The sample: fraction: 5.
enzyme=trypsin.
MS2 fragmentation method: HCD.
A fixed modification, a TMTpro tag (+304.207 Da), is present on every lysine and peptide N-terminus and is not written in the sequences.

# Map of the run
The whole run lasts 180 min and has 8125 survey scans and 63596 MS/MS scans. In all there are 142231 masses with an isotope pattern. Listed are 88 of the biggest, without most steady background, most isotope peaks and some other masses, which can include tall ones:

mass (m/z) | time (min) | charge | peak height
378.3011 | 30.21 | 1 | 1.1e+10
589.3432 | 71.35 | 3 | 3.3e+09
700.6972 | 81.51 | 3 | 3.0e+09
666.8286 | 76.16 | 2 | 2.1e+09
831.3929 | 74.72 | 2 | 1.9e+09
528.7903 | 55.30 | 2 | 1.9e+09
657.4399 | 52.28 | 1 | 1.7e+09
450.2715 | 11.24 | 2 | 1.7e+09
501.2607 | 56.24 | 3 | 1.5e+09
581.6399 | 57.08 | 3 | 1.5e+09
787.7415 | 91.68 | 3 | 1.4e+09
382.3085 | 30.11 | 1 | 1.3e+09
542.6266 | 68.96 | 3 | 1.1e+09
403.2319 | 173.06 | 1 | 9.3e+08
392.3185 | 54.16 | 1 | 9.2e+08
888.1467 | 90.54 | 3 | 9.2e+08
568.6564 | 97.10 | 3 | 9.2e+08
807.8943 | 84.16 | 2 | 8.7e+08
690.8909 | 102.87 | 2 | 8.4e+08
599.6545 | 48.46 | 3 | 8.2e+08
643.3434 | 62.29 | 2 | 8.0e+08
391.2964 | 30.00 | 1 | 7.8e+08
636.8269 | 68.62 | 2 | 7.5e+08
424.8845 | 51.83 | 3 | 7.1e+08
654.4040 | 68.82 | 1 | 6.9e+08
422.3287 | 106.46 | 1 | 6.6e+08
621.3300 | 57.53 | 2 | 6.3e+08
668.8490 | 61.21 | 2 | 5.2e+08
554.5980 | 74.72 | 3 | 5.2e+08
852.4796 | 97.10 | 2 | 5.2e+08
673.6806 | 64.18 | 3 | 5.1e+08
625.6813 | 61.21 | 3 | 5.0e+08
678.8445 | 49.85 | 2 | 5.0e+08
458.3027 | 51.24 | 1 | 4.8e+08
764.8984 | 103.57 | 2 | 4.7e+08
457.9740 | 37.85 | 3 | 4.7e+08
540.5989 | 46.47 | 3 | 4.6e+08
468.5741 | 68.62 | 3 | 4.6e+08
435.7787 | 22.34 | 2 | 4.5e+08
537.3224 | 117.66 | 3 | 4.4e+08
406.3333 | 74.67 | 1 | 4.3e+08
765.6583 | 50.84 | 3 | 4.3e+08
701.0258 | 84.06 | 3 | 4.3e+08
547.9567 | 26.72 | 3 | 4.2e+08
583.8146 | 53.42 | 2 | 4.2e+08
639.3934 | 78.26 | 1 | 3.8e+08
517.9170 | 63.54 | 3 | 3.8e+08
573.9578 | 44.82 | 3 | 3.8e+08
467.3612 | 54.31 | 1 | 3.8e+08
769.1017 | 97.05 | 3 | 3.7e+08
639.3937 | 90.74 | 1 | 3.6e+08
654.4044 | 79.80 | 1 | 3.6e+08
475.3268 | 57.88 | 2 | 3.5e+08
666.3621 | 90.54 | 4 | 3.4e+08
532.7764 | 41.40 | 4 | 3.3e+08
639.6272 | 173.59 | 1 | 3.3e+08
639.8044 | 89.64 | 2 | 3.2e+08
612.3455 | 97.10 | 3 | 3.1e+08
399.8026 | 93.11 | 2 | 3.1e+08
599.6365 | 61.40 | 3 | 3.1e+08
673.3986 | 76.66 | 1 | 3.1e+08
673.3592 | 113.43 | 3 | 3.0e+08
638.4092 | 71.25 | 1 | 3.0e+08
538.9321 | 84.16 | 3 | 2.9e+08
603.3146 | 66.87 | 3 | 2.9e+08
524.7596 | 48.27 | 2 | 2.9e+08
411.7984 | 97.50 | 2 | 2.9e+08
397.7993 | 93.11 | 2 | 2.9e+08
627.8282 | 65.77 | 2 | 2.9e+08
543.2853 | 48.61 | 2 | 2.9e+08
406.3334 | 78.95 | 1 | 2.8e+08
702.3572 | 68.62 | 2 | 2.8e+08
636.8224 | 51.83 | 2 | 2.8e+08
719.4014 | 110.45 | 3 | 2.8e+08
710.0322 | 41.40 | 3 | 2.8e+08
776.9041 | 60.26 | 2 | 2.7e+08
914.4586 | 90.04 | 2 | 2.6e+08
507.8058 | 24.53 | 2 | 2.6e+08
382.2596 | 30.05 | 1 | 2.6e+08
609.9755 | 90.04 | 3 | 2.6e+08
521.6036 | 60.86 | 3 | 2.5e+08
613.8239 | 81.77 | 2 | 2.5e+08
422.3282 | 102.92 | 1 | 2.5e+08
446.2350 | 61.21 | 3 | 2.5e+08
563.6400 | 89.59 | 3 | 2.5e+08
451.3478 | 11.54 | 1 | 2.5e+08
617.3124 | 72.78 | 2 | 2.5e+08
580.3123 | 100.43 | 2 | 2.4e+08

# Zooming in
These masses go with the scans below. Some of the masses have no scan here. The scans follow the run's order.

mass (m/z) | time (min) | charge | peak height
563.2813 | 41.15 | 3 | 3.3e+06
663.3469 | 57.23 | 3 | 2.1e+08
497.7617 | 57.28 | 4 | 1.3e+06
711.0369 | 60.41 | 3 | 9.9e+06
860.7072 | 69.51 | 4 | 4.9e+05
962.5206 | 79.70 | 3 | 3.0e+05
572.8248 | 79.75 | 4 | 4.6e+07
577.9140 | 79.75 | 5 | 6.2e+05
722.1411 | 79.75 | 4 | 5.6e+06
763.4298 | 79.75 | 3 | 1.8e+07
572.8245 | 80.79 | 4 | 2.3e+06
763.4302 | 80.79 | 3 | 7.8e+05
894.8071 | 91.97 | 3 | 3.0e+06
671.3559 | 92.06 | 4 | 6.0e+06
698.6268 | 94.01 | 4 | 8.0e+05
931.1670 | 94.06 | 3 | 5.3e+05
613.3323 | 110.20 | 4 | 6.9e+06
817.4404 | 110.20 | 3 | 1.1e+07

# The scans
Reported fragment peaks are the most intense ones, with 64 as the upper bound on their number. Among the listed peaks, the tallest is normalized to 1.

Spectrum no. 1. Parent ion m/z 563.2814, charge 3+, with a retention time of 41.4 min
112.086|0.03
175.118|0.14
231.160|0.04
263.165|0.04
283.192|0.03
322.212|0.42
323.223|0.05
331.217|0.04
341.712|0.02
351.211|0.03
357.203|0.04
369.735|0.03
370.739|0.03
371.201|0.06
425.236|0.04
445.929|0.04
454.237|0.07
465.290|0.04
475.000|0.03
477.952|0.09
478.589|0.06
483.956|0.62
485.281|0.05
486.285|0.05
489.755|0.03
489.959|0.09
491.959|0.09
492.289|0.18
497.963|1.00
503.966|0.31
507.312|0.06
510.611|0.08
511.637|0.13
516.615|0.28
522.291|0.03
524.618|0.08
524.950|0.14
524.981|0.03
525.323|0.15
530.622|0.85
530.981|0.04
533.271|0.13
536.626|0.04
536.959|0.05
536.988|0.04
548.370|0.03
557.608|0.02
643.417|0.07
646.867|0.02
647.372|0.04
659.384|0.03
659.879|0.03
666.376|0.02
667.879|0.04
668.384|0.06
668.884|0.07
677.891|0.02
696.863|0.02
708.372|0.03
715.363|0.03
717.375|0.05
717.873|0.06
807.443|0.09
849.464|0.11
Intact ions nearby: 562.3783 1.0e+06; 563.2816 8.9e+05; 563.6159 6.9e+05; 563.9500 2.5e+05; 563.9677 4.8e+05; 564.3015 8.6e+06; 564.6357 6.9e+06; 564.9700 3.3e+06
Peptide: RLS[Phospho]PS[Phospho]ASPPRR - 0.50; else RLS[Phospho]PSAS[Phospho]PPRR - 0.45
Fragment assignments (top candidate): Imm-R-NH3 = 112.086; y1 = 175.118; b1²⁺ = 231.160; y4²⁺ = 263.165; b3-H3PO4²⁺ = 322.212; y2 = 331.217; int(PPR) = 351.211; b4-H3PO4²⁺ = 370.739; b3²⁺ = 371.201; y8-H3PO4²⁺ = 425.236; b5-H3PO4²⁺ = 454.237; b6-H3PO4²⁺ = 489.755; y4-H2O = 507.312; y4 = 525.323; precursor-H3PO4³⁺ = 530.622; b7-H3PO4²⁺ = 533.271; precursor-NH3³⁺ = 557.608; b3-H3PO4 = 643.417; b10-H3PO4²⁺ = 708.372; y8-H3PO4 = 849.464

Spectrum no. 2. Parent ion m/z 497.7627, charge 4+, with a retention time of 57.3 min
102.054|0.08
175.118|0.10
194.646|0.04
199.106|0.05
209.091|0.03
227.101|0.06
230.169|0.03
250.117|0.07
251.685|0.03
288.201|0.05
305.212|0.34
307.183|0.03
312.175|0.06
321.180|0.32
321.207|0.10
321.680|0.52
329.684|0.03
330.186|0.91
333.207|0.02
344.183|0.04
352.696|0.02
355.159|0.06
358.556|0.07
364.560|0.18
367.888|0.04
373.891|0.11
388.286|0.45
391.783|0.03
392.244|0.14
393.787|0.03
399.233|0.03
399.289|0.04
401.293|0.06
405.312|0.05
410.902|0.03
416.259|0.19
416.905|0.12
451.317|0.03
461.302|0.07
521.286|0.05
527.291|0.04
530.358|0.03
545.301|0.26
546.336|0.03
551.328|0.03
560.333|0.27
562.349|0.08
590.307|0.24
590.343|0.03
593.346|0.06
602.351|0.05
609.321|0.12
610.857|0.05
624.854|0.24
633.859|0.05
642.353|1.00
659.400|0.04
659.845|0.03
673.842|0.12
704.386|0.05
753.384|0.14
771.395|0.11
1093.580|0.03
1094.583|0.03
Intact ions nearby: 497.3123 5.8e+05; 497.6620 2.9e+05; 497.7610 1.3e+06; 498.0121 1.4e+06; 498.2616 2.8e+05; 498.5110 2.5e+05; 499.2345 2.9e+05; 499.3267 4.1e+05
Peptide: SES[Phospho]PKEPEQLR - 0.99
Fragment assignments: Imm-E = 102.054; y1 = 175.118; int(EP-CO) = 199.106; int(EP-H2O) = 209.091; int(EP) = 227.101; y2 = 288.201; cleaved tag = 305.212; y5²⁺ = 321.680; int(PEQ) = 355.159; b1 = 392.244; y3-NH3 = 399.233; y3 = 416.259; b2 = 521.286; y4-H2O = 527.291; int(PK) = 530.358; y4 = 545.301; b5-H3PO4²⁺ = 560.333; int(KE) = 562.349; b3-H3PO4 = 590.307; y7-H2O²⁺ = 593.346; y7²⁺ = 602.351; b5²⁺ = 609.321; b6-H3PO4²⁺ = 624.854; y5 = 642.353; int(PKE) = 659.400; b6²⁺ = 673.842; y6-H2O = 753.384; y6 = 771.395

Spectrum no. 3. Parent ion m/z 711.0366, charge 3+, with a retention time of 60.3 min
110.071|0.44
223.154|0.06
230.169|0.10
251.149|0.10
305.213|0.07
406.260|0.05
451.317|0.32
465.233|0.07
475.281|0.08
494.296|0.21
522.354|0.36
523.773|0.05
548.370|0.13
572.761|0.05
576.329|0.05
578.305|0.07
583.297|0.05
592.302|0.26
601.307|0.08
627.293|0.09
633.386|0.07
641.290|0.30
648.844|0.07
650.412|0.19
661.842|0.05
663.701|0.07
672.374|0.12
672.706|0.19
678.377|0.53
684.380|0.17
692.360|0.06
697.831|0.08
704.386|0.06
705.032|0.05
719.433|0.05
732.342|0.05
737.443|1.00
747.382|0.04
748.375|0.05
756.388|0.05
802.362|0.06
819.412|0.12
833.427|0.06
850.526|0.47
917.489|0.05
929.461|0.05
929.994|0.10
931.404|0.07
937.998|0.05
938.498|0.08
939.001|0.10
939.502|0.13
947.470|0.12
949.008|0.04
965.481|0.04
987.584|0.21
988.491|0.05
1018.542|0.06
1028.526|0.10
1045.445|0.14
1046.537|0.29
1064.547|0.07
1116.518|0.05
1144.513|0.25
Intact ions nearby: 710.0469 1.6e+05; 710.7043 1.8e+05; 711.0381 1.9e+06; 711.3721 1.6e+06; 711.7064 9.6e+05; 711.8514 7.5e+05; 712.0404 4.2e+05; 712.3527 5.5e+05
Peptide: TS[Phospho]TQENVHLSQAK - 0.80; else TST[Phospho]QENVHLSQAK - 0.15
Fragment assignments (top candidate): Imm-H = 110.071; int(HL-CO) = 223.154; int(HL) = 251.149; cleaved tag = 305.213; b1 = 406.260; y1 = 451.317; b2-H3PO4 = 475.281; y6²⁺ = 494.296; y2 = 522.354; b3-H3PO4 = 576.329; b8-H3PO4²⁺ = 592.302; y3-NH3 = 633.386; b8²⁺ = 641.290; b9-H3PO4²⁺ = 648.844; y3 = 650.412; precursor-H3PO4³⁺ = 678.377; b10-H3PO4²⁺ = 692.360; b9²⁺ = 697.831; b4-H3PO4 = 704.386; precursor-H2O³⁺ = 705.032; y4-H2O = 719.433; b10-H2O²⁺ = 732.342; y4 = 737.443; b11-H3PO4²⁺ = 756.388; b4 = 802.362; b5-H3PO4 = 833.427; y5 = 850.526; b5 = 931.404; b6-H3PO4 = 947.470; y6 = 987.584; b6 = 1045.445; b7-H3PO4 = 1046.537; a7 = 1116.518; b7 = 1144.513

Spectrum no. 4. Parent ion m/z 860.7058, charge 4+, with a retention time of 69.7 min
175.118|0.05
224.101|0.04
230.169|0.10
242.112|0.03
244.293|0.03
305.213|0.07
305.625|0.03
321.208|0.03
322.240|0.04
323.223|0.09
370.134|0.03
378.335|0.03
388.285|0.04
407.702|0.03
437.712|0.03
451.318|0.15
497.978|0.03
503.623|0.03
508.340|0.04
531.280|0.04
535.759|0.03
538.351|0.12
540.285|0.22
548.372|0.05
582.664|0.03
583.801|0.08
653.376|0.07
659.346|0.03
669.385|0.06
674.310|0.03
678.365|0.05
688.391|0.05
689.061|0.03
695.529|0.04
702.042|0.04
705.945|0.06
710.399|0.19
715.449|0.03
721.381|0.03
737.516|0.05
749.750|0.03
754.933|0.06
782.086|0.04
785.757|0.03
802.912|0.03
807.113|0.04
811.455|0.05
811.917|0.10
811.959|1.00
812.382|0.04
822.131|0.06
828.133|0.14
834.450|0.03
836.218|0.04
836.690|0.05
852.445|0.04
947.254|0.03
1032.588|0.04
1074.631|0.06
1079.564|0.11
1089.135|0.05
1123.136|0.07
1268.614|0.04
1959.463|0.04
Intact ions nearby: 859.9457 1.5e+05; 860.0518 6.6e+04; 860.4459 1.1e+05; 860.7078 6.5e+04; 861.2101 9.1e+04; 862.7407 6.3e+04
Peptide: KKS[Phospho]GDPSAGPDAGLSPGSQGDSK - 0.85
Fragment assignments: int(SPG-H2O) = 224.101; int(SPG) = 242.112; cleaved tag = 305.213; y1 = 451.318; b5³⁺ = 503.623; y8-H2O²⁺ = 531.280; y2 = 538.351; y8²⁺ = 540.285; y9²⁺ = 583.801; y3 = 653.376; b11³⁺ = 678.365; b12³⁺ = 702.042; b5-H3PO4²⁺ = 705.945; y4 = 710.399; b1 = 737.516; b5²⁺ = 754.933; precursor-H3PO4⁴⁺ = 836.218; y8 = 1079.564

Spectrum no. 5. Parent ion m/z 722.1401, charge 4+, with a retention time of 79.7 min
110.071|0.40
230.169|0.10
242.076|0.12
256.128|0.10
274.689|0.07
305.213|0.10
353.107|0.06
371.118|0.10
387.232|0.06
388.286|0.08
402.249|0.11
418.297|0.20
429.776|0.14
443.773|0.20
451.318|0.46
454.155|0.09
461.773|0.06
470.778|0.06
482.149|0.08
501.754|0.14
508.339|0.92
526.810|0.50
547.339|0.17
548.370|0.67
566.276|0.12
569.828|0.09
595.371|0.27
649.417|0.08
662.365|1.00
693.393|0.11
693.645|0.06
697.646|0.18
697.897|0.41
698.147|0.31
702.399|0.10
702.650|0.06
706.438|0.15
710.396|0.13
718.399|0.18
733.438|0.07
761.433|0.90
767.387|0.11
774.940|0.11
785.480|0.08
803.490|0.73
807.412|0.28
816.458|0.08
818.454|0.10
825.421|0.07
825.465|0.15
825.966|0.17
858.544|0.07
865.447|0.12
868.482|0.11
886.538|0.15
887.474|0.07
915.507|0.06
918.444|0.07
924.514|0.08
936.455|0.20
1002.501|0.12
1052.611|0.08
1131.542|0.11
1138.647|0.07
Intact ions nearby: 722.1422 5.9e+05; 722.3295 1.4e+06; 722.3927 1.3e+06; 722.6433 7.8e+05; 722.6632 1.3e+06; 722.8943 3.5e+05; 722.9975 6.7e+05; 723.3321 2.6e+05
Peptide: RPSQLPS[Phospho]PSAQLTPTHPGTPK - 0.90
Fragment assignments: Imm-H = 110.071; int(PSA) = 256.128; y2²⁺ = 274.689; cleaved tag = 305.213; b4²⁺ = 387.232; y5²⁺ = 402.249; b5²⁺ = 443.773; y1 = 451.318; y6-H2O²⁺ = 461.773; y6²⁺ = 470.778; b7-H3PO4²⁺ = 526.810; y2 = 548.370; y8²⁺ = 569.828; y3 = 649.417; precursor-H3PO4⁴⁺ = 697.646; precursor-H3PO4⁴⁺ iso1 = 697.897; precursor-H3PO4⁴⁺ iso2 = 698.147; y4 = 706.438; b11-H3PO4²⁺ = 718.399; b11²⁺ = 767.387; b12-H3PO4²⁺ = 774.940; y5-H2O = 785.480; y5 = 803.490; b13-H3PO4²⁺ = 825.465; b13-H3PO4²⁺ iso1 = 825.966; a5 = 858.544; b13-H2O²⁺ = 865.447; y14²⁺ = 868.482; b5 = 886.538; b15-H3PO4²⁺ = 924.514; b7-H3PO4 = 1052.611; y8 = 1138.647

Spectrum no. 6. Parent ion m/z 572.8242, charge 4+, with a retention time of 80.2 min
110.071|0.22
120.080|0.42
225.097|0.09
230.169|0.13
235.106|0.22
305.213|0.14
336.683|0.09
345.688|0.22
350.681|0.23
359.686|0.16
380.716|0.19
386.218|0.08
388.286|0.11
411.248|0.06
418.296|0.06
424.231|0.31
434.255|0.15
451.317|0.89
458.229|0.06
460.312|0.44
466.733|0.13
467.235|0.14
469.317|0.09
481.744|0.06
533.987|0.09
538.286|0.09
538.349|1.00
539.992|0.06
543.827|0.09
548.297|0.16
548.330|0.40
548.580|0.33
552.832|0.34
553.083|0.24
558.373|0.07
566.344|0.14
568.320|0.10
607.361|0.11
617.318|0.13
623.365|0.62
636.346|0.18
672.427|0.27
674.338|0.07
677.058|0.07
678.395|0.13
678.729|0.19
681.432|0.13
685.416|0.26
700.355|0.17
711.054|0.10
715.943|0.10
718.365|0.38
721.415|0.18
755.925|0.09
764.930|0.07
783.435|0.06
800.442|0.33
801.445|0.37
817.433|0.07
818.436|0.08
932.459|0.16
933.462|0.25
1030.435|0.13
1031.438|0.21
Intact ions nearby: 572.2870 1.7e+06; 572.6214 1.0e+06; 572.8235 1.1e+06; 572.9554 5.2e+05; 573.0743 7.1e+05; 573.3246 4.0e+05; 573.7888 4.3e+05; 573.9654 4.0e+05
Peptide: LKS[Phospho]PVLDSHGDK - 0.99
Fragment assignments: Imm-H = 110.071; cleaved tag = 305.213; y4²⁺ = 380.716; b1 = 418.296; y5²⁺ = 424.231; y1 = 451.317; b3-H3PO4²⁺ = 460.312; y6²⁺ = 481.744; y7²⁺ = 538.286; precursor-H3PO4⁴⁺ = 548.330; precursor-H3PO4⁴⁺ iso1 = 548.580; b5-H3PO4²⁺ = 558.373; y2 = 566.344; precursor-H2O⁴⁺ = 568.320; b5²⁺ = 607.361; y3 = 623.365; y9²⁺ = 636.346; b7-H3PO4²⁺ = 672.427; b8-H3PO4²⁺ = 715.943; b7²⁺ = 721.415; b8-H2O²⁺ = 755.925; b8²⁺ = 764.930

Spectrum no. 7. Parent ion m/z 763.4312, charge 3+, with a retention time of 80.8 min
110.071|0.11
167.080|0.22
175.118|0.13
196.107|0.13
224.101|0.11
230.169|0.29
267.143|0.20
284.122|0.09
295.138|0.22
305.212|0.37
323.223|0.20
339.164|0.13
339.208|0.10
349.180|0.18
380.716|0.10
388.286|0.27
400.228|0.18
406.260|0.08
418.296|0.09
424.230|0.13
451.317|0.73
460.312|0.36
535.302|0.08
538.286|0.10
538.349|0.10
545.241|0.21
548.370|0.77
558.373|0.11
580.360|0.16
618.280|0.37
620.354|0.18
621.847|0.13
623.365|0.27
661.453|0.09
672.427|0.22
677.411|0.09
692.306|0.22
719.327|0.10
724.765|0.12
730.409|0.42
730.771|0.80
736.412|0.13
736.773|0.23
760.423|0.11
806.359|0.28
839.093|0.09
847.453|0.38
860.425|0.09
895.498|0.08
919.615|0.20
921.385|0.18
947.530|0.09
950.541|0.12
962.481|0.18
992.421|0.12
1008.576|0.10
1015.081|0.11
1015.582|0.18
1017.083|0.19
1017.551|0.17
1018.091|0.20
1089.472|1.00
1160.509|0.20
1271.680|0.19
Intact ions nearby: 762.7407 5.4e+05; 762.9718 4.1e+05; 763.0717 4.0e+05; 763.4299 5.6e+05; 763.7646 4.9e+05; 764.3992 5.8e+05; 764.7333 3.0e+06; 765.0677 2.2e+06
Same neutral mass as scan 6, at another charge. Recurring here: scan 6's b1, y1, y3, y4²⁺, y5²⁺ and y7²⁺.
Peptide: LKS[Phospho]PVLDSHGDK - 0.99
Fragment assignments: Imm-H = 110.071; cleaved tag = 305.212; y4²⁺ = 380.716; b1 = 418.296; y5²⁺ = 424.230; y1 = 451.317; b3-H3PO4²⁺ = 460.312; y7²⁺ = 538.286; b5-H3PO4²⁺ = 558.373; y3 = 623.365; b7-H3PO4²⁺ = 672.427; precursor-H3PO4³⁺ = 730.771; y4 = 760.423; y5 = 847.453; b3-H3PO4 = 919.615; y6 = 962.481; y9 = 1271.680

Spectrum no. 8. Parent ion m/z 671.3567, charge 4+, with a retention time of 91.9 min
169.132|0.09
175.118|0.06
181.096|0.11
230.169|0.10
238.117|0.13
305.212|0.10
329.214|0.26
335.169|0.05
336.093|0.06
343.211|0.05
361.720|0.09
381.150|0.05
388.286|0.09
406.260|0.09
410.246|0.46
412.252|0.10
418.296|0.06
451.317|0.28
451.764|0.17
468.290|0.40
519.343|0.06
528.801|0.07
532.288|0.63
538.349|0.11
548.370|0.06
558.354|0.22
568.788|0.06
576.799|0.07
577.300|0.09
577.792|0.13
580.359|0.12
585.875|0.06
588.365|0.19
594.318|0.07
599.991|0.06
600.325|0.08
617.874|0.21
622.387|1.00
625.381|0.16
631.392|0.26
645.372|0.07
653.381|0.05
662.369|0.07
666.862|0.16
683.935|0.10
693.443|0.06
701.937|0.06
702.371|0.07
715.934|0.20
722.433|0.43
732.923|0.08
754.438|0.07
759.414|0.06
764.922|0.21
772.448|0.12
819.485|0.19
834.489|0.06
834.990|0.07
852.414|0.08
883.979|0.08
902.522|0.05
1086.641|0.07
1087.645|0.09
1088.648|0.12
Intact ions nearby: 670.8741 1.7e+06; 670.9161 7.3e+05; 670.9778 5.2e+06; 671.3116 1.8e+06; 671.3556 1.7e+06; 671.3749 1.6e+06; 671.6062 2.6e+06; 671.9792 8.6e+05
Peptide: LAS[Phospho]PM[Oxidation]KPVPGT[Phospho]PPSSK - 0.95
Fragment assignments: cleaved tag = 305.212; int(AS[Phospho]P) = 336.093; y4²⁺ = 361.720; y5²⁺ = 410.246; b1 = 418.296; y1 = 451.317; y6-H3PO4²⁺ = 451.764; y8-H3PO4²⁺ = 528.801; y2 = 538.349; b3-H3PO4 = 558.354; y8-H2O²⁺ = 568.788; y8²⁺ = 577.792; b6-H3PO4²⁺ = 617.874; y3 = 625.381; b6²⁺ = 666.862; b8-H3PO4²⁺ = 715.934; y4 = 722.433; b8²⁺ = 764.922; y5 = 819.485; y6-H3PO4 = 902.522

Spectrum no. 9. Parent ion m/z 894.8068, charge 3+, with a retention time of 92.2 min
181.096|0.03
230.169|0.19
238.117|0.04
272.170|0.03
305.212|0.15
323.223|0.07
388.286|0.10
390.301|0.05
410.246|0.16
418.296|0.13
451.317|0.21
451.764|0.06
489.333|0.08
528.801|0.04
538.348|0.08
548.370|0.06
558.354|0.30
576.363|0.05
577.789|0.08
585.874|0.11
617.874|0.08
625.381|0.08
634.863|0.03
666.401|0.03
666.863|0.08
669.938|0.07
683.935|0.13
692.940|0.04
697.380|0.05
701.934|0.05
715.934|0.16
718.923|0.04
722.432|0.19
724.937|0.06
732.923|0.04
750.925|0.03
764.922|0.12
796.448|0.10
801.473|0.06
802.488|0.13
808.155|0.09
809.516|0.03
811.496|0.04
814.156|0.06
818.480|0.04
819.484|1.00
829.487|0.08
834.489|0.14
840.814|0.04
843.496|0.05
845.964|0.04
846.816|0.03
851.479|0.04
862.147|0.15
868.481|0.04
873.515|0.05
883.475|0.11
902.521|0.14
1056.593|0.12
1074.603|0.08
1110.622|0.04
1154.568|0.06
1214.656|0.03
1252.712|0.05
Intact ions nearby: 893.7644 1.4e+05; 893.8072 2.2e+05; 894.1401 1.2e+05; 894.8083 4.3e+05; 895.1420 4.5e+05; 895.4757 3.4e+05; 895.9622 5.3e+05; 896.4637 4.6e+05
The same neutral mass as scan 8, at another charge and at about the same time. The peaks in common include scan 8's b8²⁺, y1, y2, y3, y4, y5, y5²⁺ and y8²⁺.
Peptide: LAS[Phospho]PM[Oxidation]KPVPGT[Phospho]PPSSK - 0.95
Fragment assignments: cleaved tag = 305.212; a1 = 390.301; y5²⁺ = 410.246; b1 = 418.296; y1 = 451.317; y6-H3PO4²⁺ = 451.764; b2 = 489.333; y8-H3PO4²⁺ = 528.801; y2 = 538.348; b3-H3PO4 = 558.354; y8²⁺ = 577.789; b6-H3PO4²⁺ = 617.874; y3 = 625.381; b7-H3PO4²⁺ = 666.401; b6²⁺ = 666.863; b8-H3PO4²⁺ = 715.934; y4 = 722.432; b8²⁺ = 764.922; y5-H2O = 801.473; y5 = 819.484; precursor-H3PO4³⁺ = 862.147; int(PM[Oxidation]KPV) = 873.515; b11-H3PO4²⁺ = 883.475; y6-H3PO4 = 902.521; y8-H3PO4 = 1056.593; y8 = 1154.568; y10-H3PO4 = 1252.712

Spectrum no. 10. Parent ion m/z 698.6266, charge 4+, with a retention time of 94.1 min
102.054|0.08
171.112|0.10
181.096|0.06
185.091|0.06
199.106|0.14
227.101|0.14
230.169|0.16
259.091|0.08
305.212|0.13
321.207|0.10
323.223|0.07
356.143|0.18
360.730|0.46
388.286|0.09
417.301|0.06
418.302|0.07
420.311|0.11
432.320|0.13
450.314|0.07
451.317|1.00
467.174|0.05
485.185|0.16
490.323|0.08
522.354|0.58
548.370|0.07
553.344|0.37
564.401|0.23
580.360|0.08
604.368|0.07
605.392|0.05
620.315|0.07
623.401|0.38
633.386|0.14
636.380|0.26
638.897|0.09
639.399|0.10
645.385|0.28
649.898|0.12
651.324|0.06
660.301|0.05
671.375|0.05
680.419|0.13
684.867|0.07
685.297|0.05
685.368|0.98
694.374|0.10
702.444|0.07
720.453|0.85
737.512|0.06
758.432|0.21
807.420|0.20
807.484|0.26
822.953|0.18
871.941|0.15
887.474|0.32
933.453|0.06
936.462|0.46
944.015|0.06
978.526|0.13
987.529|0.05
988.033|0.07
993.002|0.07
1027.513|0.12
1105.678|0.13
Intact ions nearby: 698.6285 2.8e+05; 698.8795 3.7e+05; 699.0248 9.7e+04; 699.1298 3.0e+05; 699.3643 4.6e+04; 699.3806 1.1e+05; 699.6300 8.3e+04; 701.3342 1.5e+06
Peptide: KLEGS[Phospho]PSPEEELSPTAK - 0.95
Fragment assignments: Imm-E = 102.054; int(PT-CO) = 171.112; int(PT-H2O) = 181.096; int(PS) = 185.091; int(PT) = 199.106; int(PE) = 227.101; int(EE) = 259.091; cleaved tag = 305.212; int(PEE) = 356.143; y4²⁺ = 360.730; y1 = 451.317; int(PEEE) = 485.185; b3²⁺ = 490.323; y2 = 522.354; b5-H3PO4²⁺ = 553.344; y3-H2O = 605.392; y3 = 623.401; b7-H3PO4²⁺ = 645.385; int(PEEELS) = 685.297; b7-H2O²⁺ = 685.368; b7²⁺ = 694.374; y4-H2O = 702.444; y4 = 720.453; b1 = 737.512; b9-H3PO4²⁺ = 758.432; b9²⁺ = 807.420; y5 = 807.484; b10-H3PO4²⁺ = 822.953; b10²⁺ = 871.941; b11-H3PO4²⁺ = 887.474; b11²⁺ = 936.462; b12-H3PO4²⁺ = 944.015; b13-H3PO4²⁺ = 987.529; b13-H3PO4²⁺ iso1 = 988.033; b12²⁺ = 993.002; b13-H2O²⁺ = 1027.513; b5-H3PO4 = 1105.678

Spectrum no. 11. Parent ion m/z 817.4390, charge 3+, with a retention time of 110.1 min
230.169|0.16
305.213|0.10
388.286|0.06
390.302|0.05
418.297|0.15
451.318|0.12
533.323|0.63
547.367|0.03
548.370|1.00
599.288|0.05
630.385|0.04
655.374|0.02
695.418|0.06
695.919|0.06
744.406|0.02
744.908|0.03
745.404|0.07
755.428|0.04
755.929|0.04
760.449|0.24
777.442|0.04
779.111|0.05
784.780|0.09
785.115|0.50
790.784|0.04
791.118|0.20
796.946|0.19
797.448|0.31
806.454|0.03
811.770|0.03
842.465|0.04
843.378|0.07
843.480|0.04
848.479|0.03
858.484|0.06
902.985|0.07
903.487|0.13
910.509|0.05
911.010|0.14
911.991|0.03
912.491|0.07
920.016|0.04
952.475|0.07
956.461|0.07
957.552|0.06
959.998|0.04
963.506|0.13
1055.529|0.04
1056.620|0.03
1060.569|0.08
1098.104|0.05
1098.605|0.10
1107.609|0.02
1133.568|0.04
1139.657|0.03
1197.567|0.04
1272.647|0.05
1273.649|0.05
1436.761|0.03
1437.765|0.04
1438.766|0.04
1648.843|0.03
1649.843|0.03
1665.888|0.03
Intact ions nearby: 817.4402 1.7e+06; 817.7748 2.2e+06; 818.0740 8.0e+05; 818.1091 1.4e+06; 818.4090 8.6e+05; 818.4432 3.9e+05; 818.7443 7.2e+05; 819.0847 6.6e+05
Peptide: LDPFADGGKT[Phospho]PDPK - 0.99
Fragment assignments: cleaved tag = 305.213; a1 = 390.302; b1 = 418.297; y1 = 451.318; b2 = 533.323; y2 = 548.370; y8-H3PO4²⁺ = 695.418; y8-H3PO4²⁺ iso1 = 695.919; y8²⁺ = 744.406; y8²⁺ iso1 = 744.908; b9²⁺ = 755.428; b9²⁺ iso1 = 755.929; y4 = 760.449; b4 = 777.442; precursor-H3PO4³⁺ = 784.780; b10-H3PO4²⁺ = 796.946; b10-H3PO4²⁺ iso1 = 797.448; precursor-NH3³⁺ = 811.770; y5-H3PO4 = 843.480; b5 = 848.479; b12-H3PO4²⁺ = 902.985; b12-H3PO4²⁺ iso1 = 903.487; y12-H3PO4²⁺ = 910.509; b6 = 963.506

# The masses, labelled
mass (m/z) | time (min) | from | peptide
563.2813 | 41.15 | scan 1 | RLS[Phospho]PS[Phospho]ASPPRR (site uncertain)
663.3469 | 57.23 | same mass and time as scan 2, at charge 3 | SES[Phospho]PKEPEQLR
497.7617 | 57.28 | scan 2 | SES[Phospho]PKEPEQLR
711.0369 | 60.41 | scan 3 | TS[Phospho]TQENVHLSQAK (site uncertain)
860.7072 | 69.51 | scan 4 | KKS[Phospho]GDPSAGPDAGLSPGSQGDSK
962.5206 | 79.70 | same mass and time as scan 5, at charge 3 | RPSQLPS[Phospho]PSAQLTPTHPGTPK
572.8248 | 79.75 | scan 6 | LKS[Phospho]PVLDSHGDK
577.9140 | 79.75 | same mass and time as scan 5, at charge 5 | RPSQLPS[Phospho]PSAQLTPTHPGTPK
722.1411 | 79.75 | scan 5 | RPSQLPS[Phospho]PSAQLTPTHPGTPK
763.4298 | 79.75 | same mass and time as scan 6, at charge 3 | LKS[Phospho]PVLDSHGDK
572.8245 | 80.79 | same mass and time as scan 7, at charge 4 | LKS[Phospho]PVLDSHGDK
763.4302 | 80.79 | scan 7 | LKS[Phospho]PVLDSHGDK
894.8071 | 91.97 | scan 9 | LAS[Phospho]PM[Oxidation]KPVPGT[Phospho]PPSSK
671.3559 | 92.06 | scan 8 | LAS[Phospho]PM[Oxidation]KPVPGT[Phospho]PPSSK
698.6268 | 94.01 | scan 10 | KLEGS[Phospho]PSPEEELSPTAK
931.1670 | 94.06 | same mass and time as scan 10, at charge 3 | KLEGS[Phospho]PSPEEELSPTAK
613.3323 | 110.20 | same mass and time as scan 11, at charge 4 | LDPFADGGKT[Phospho]PDPK
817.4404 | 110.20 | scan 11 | LDPFADGGKT[Phospho]PDPK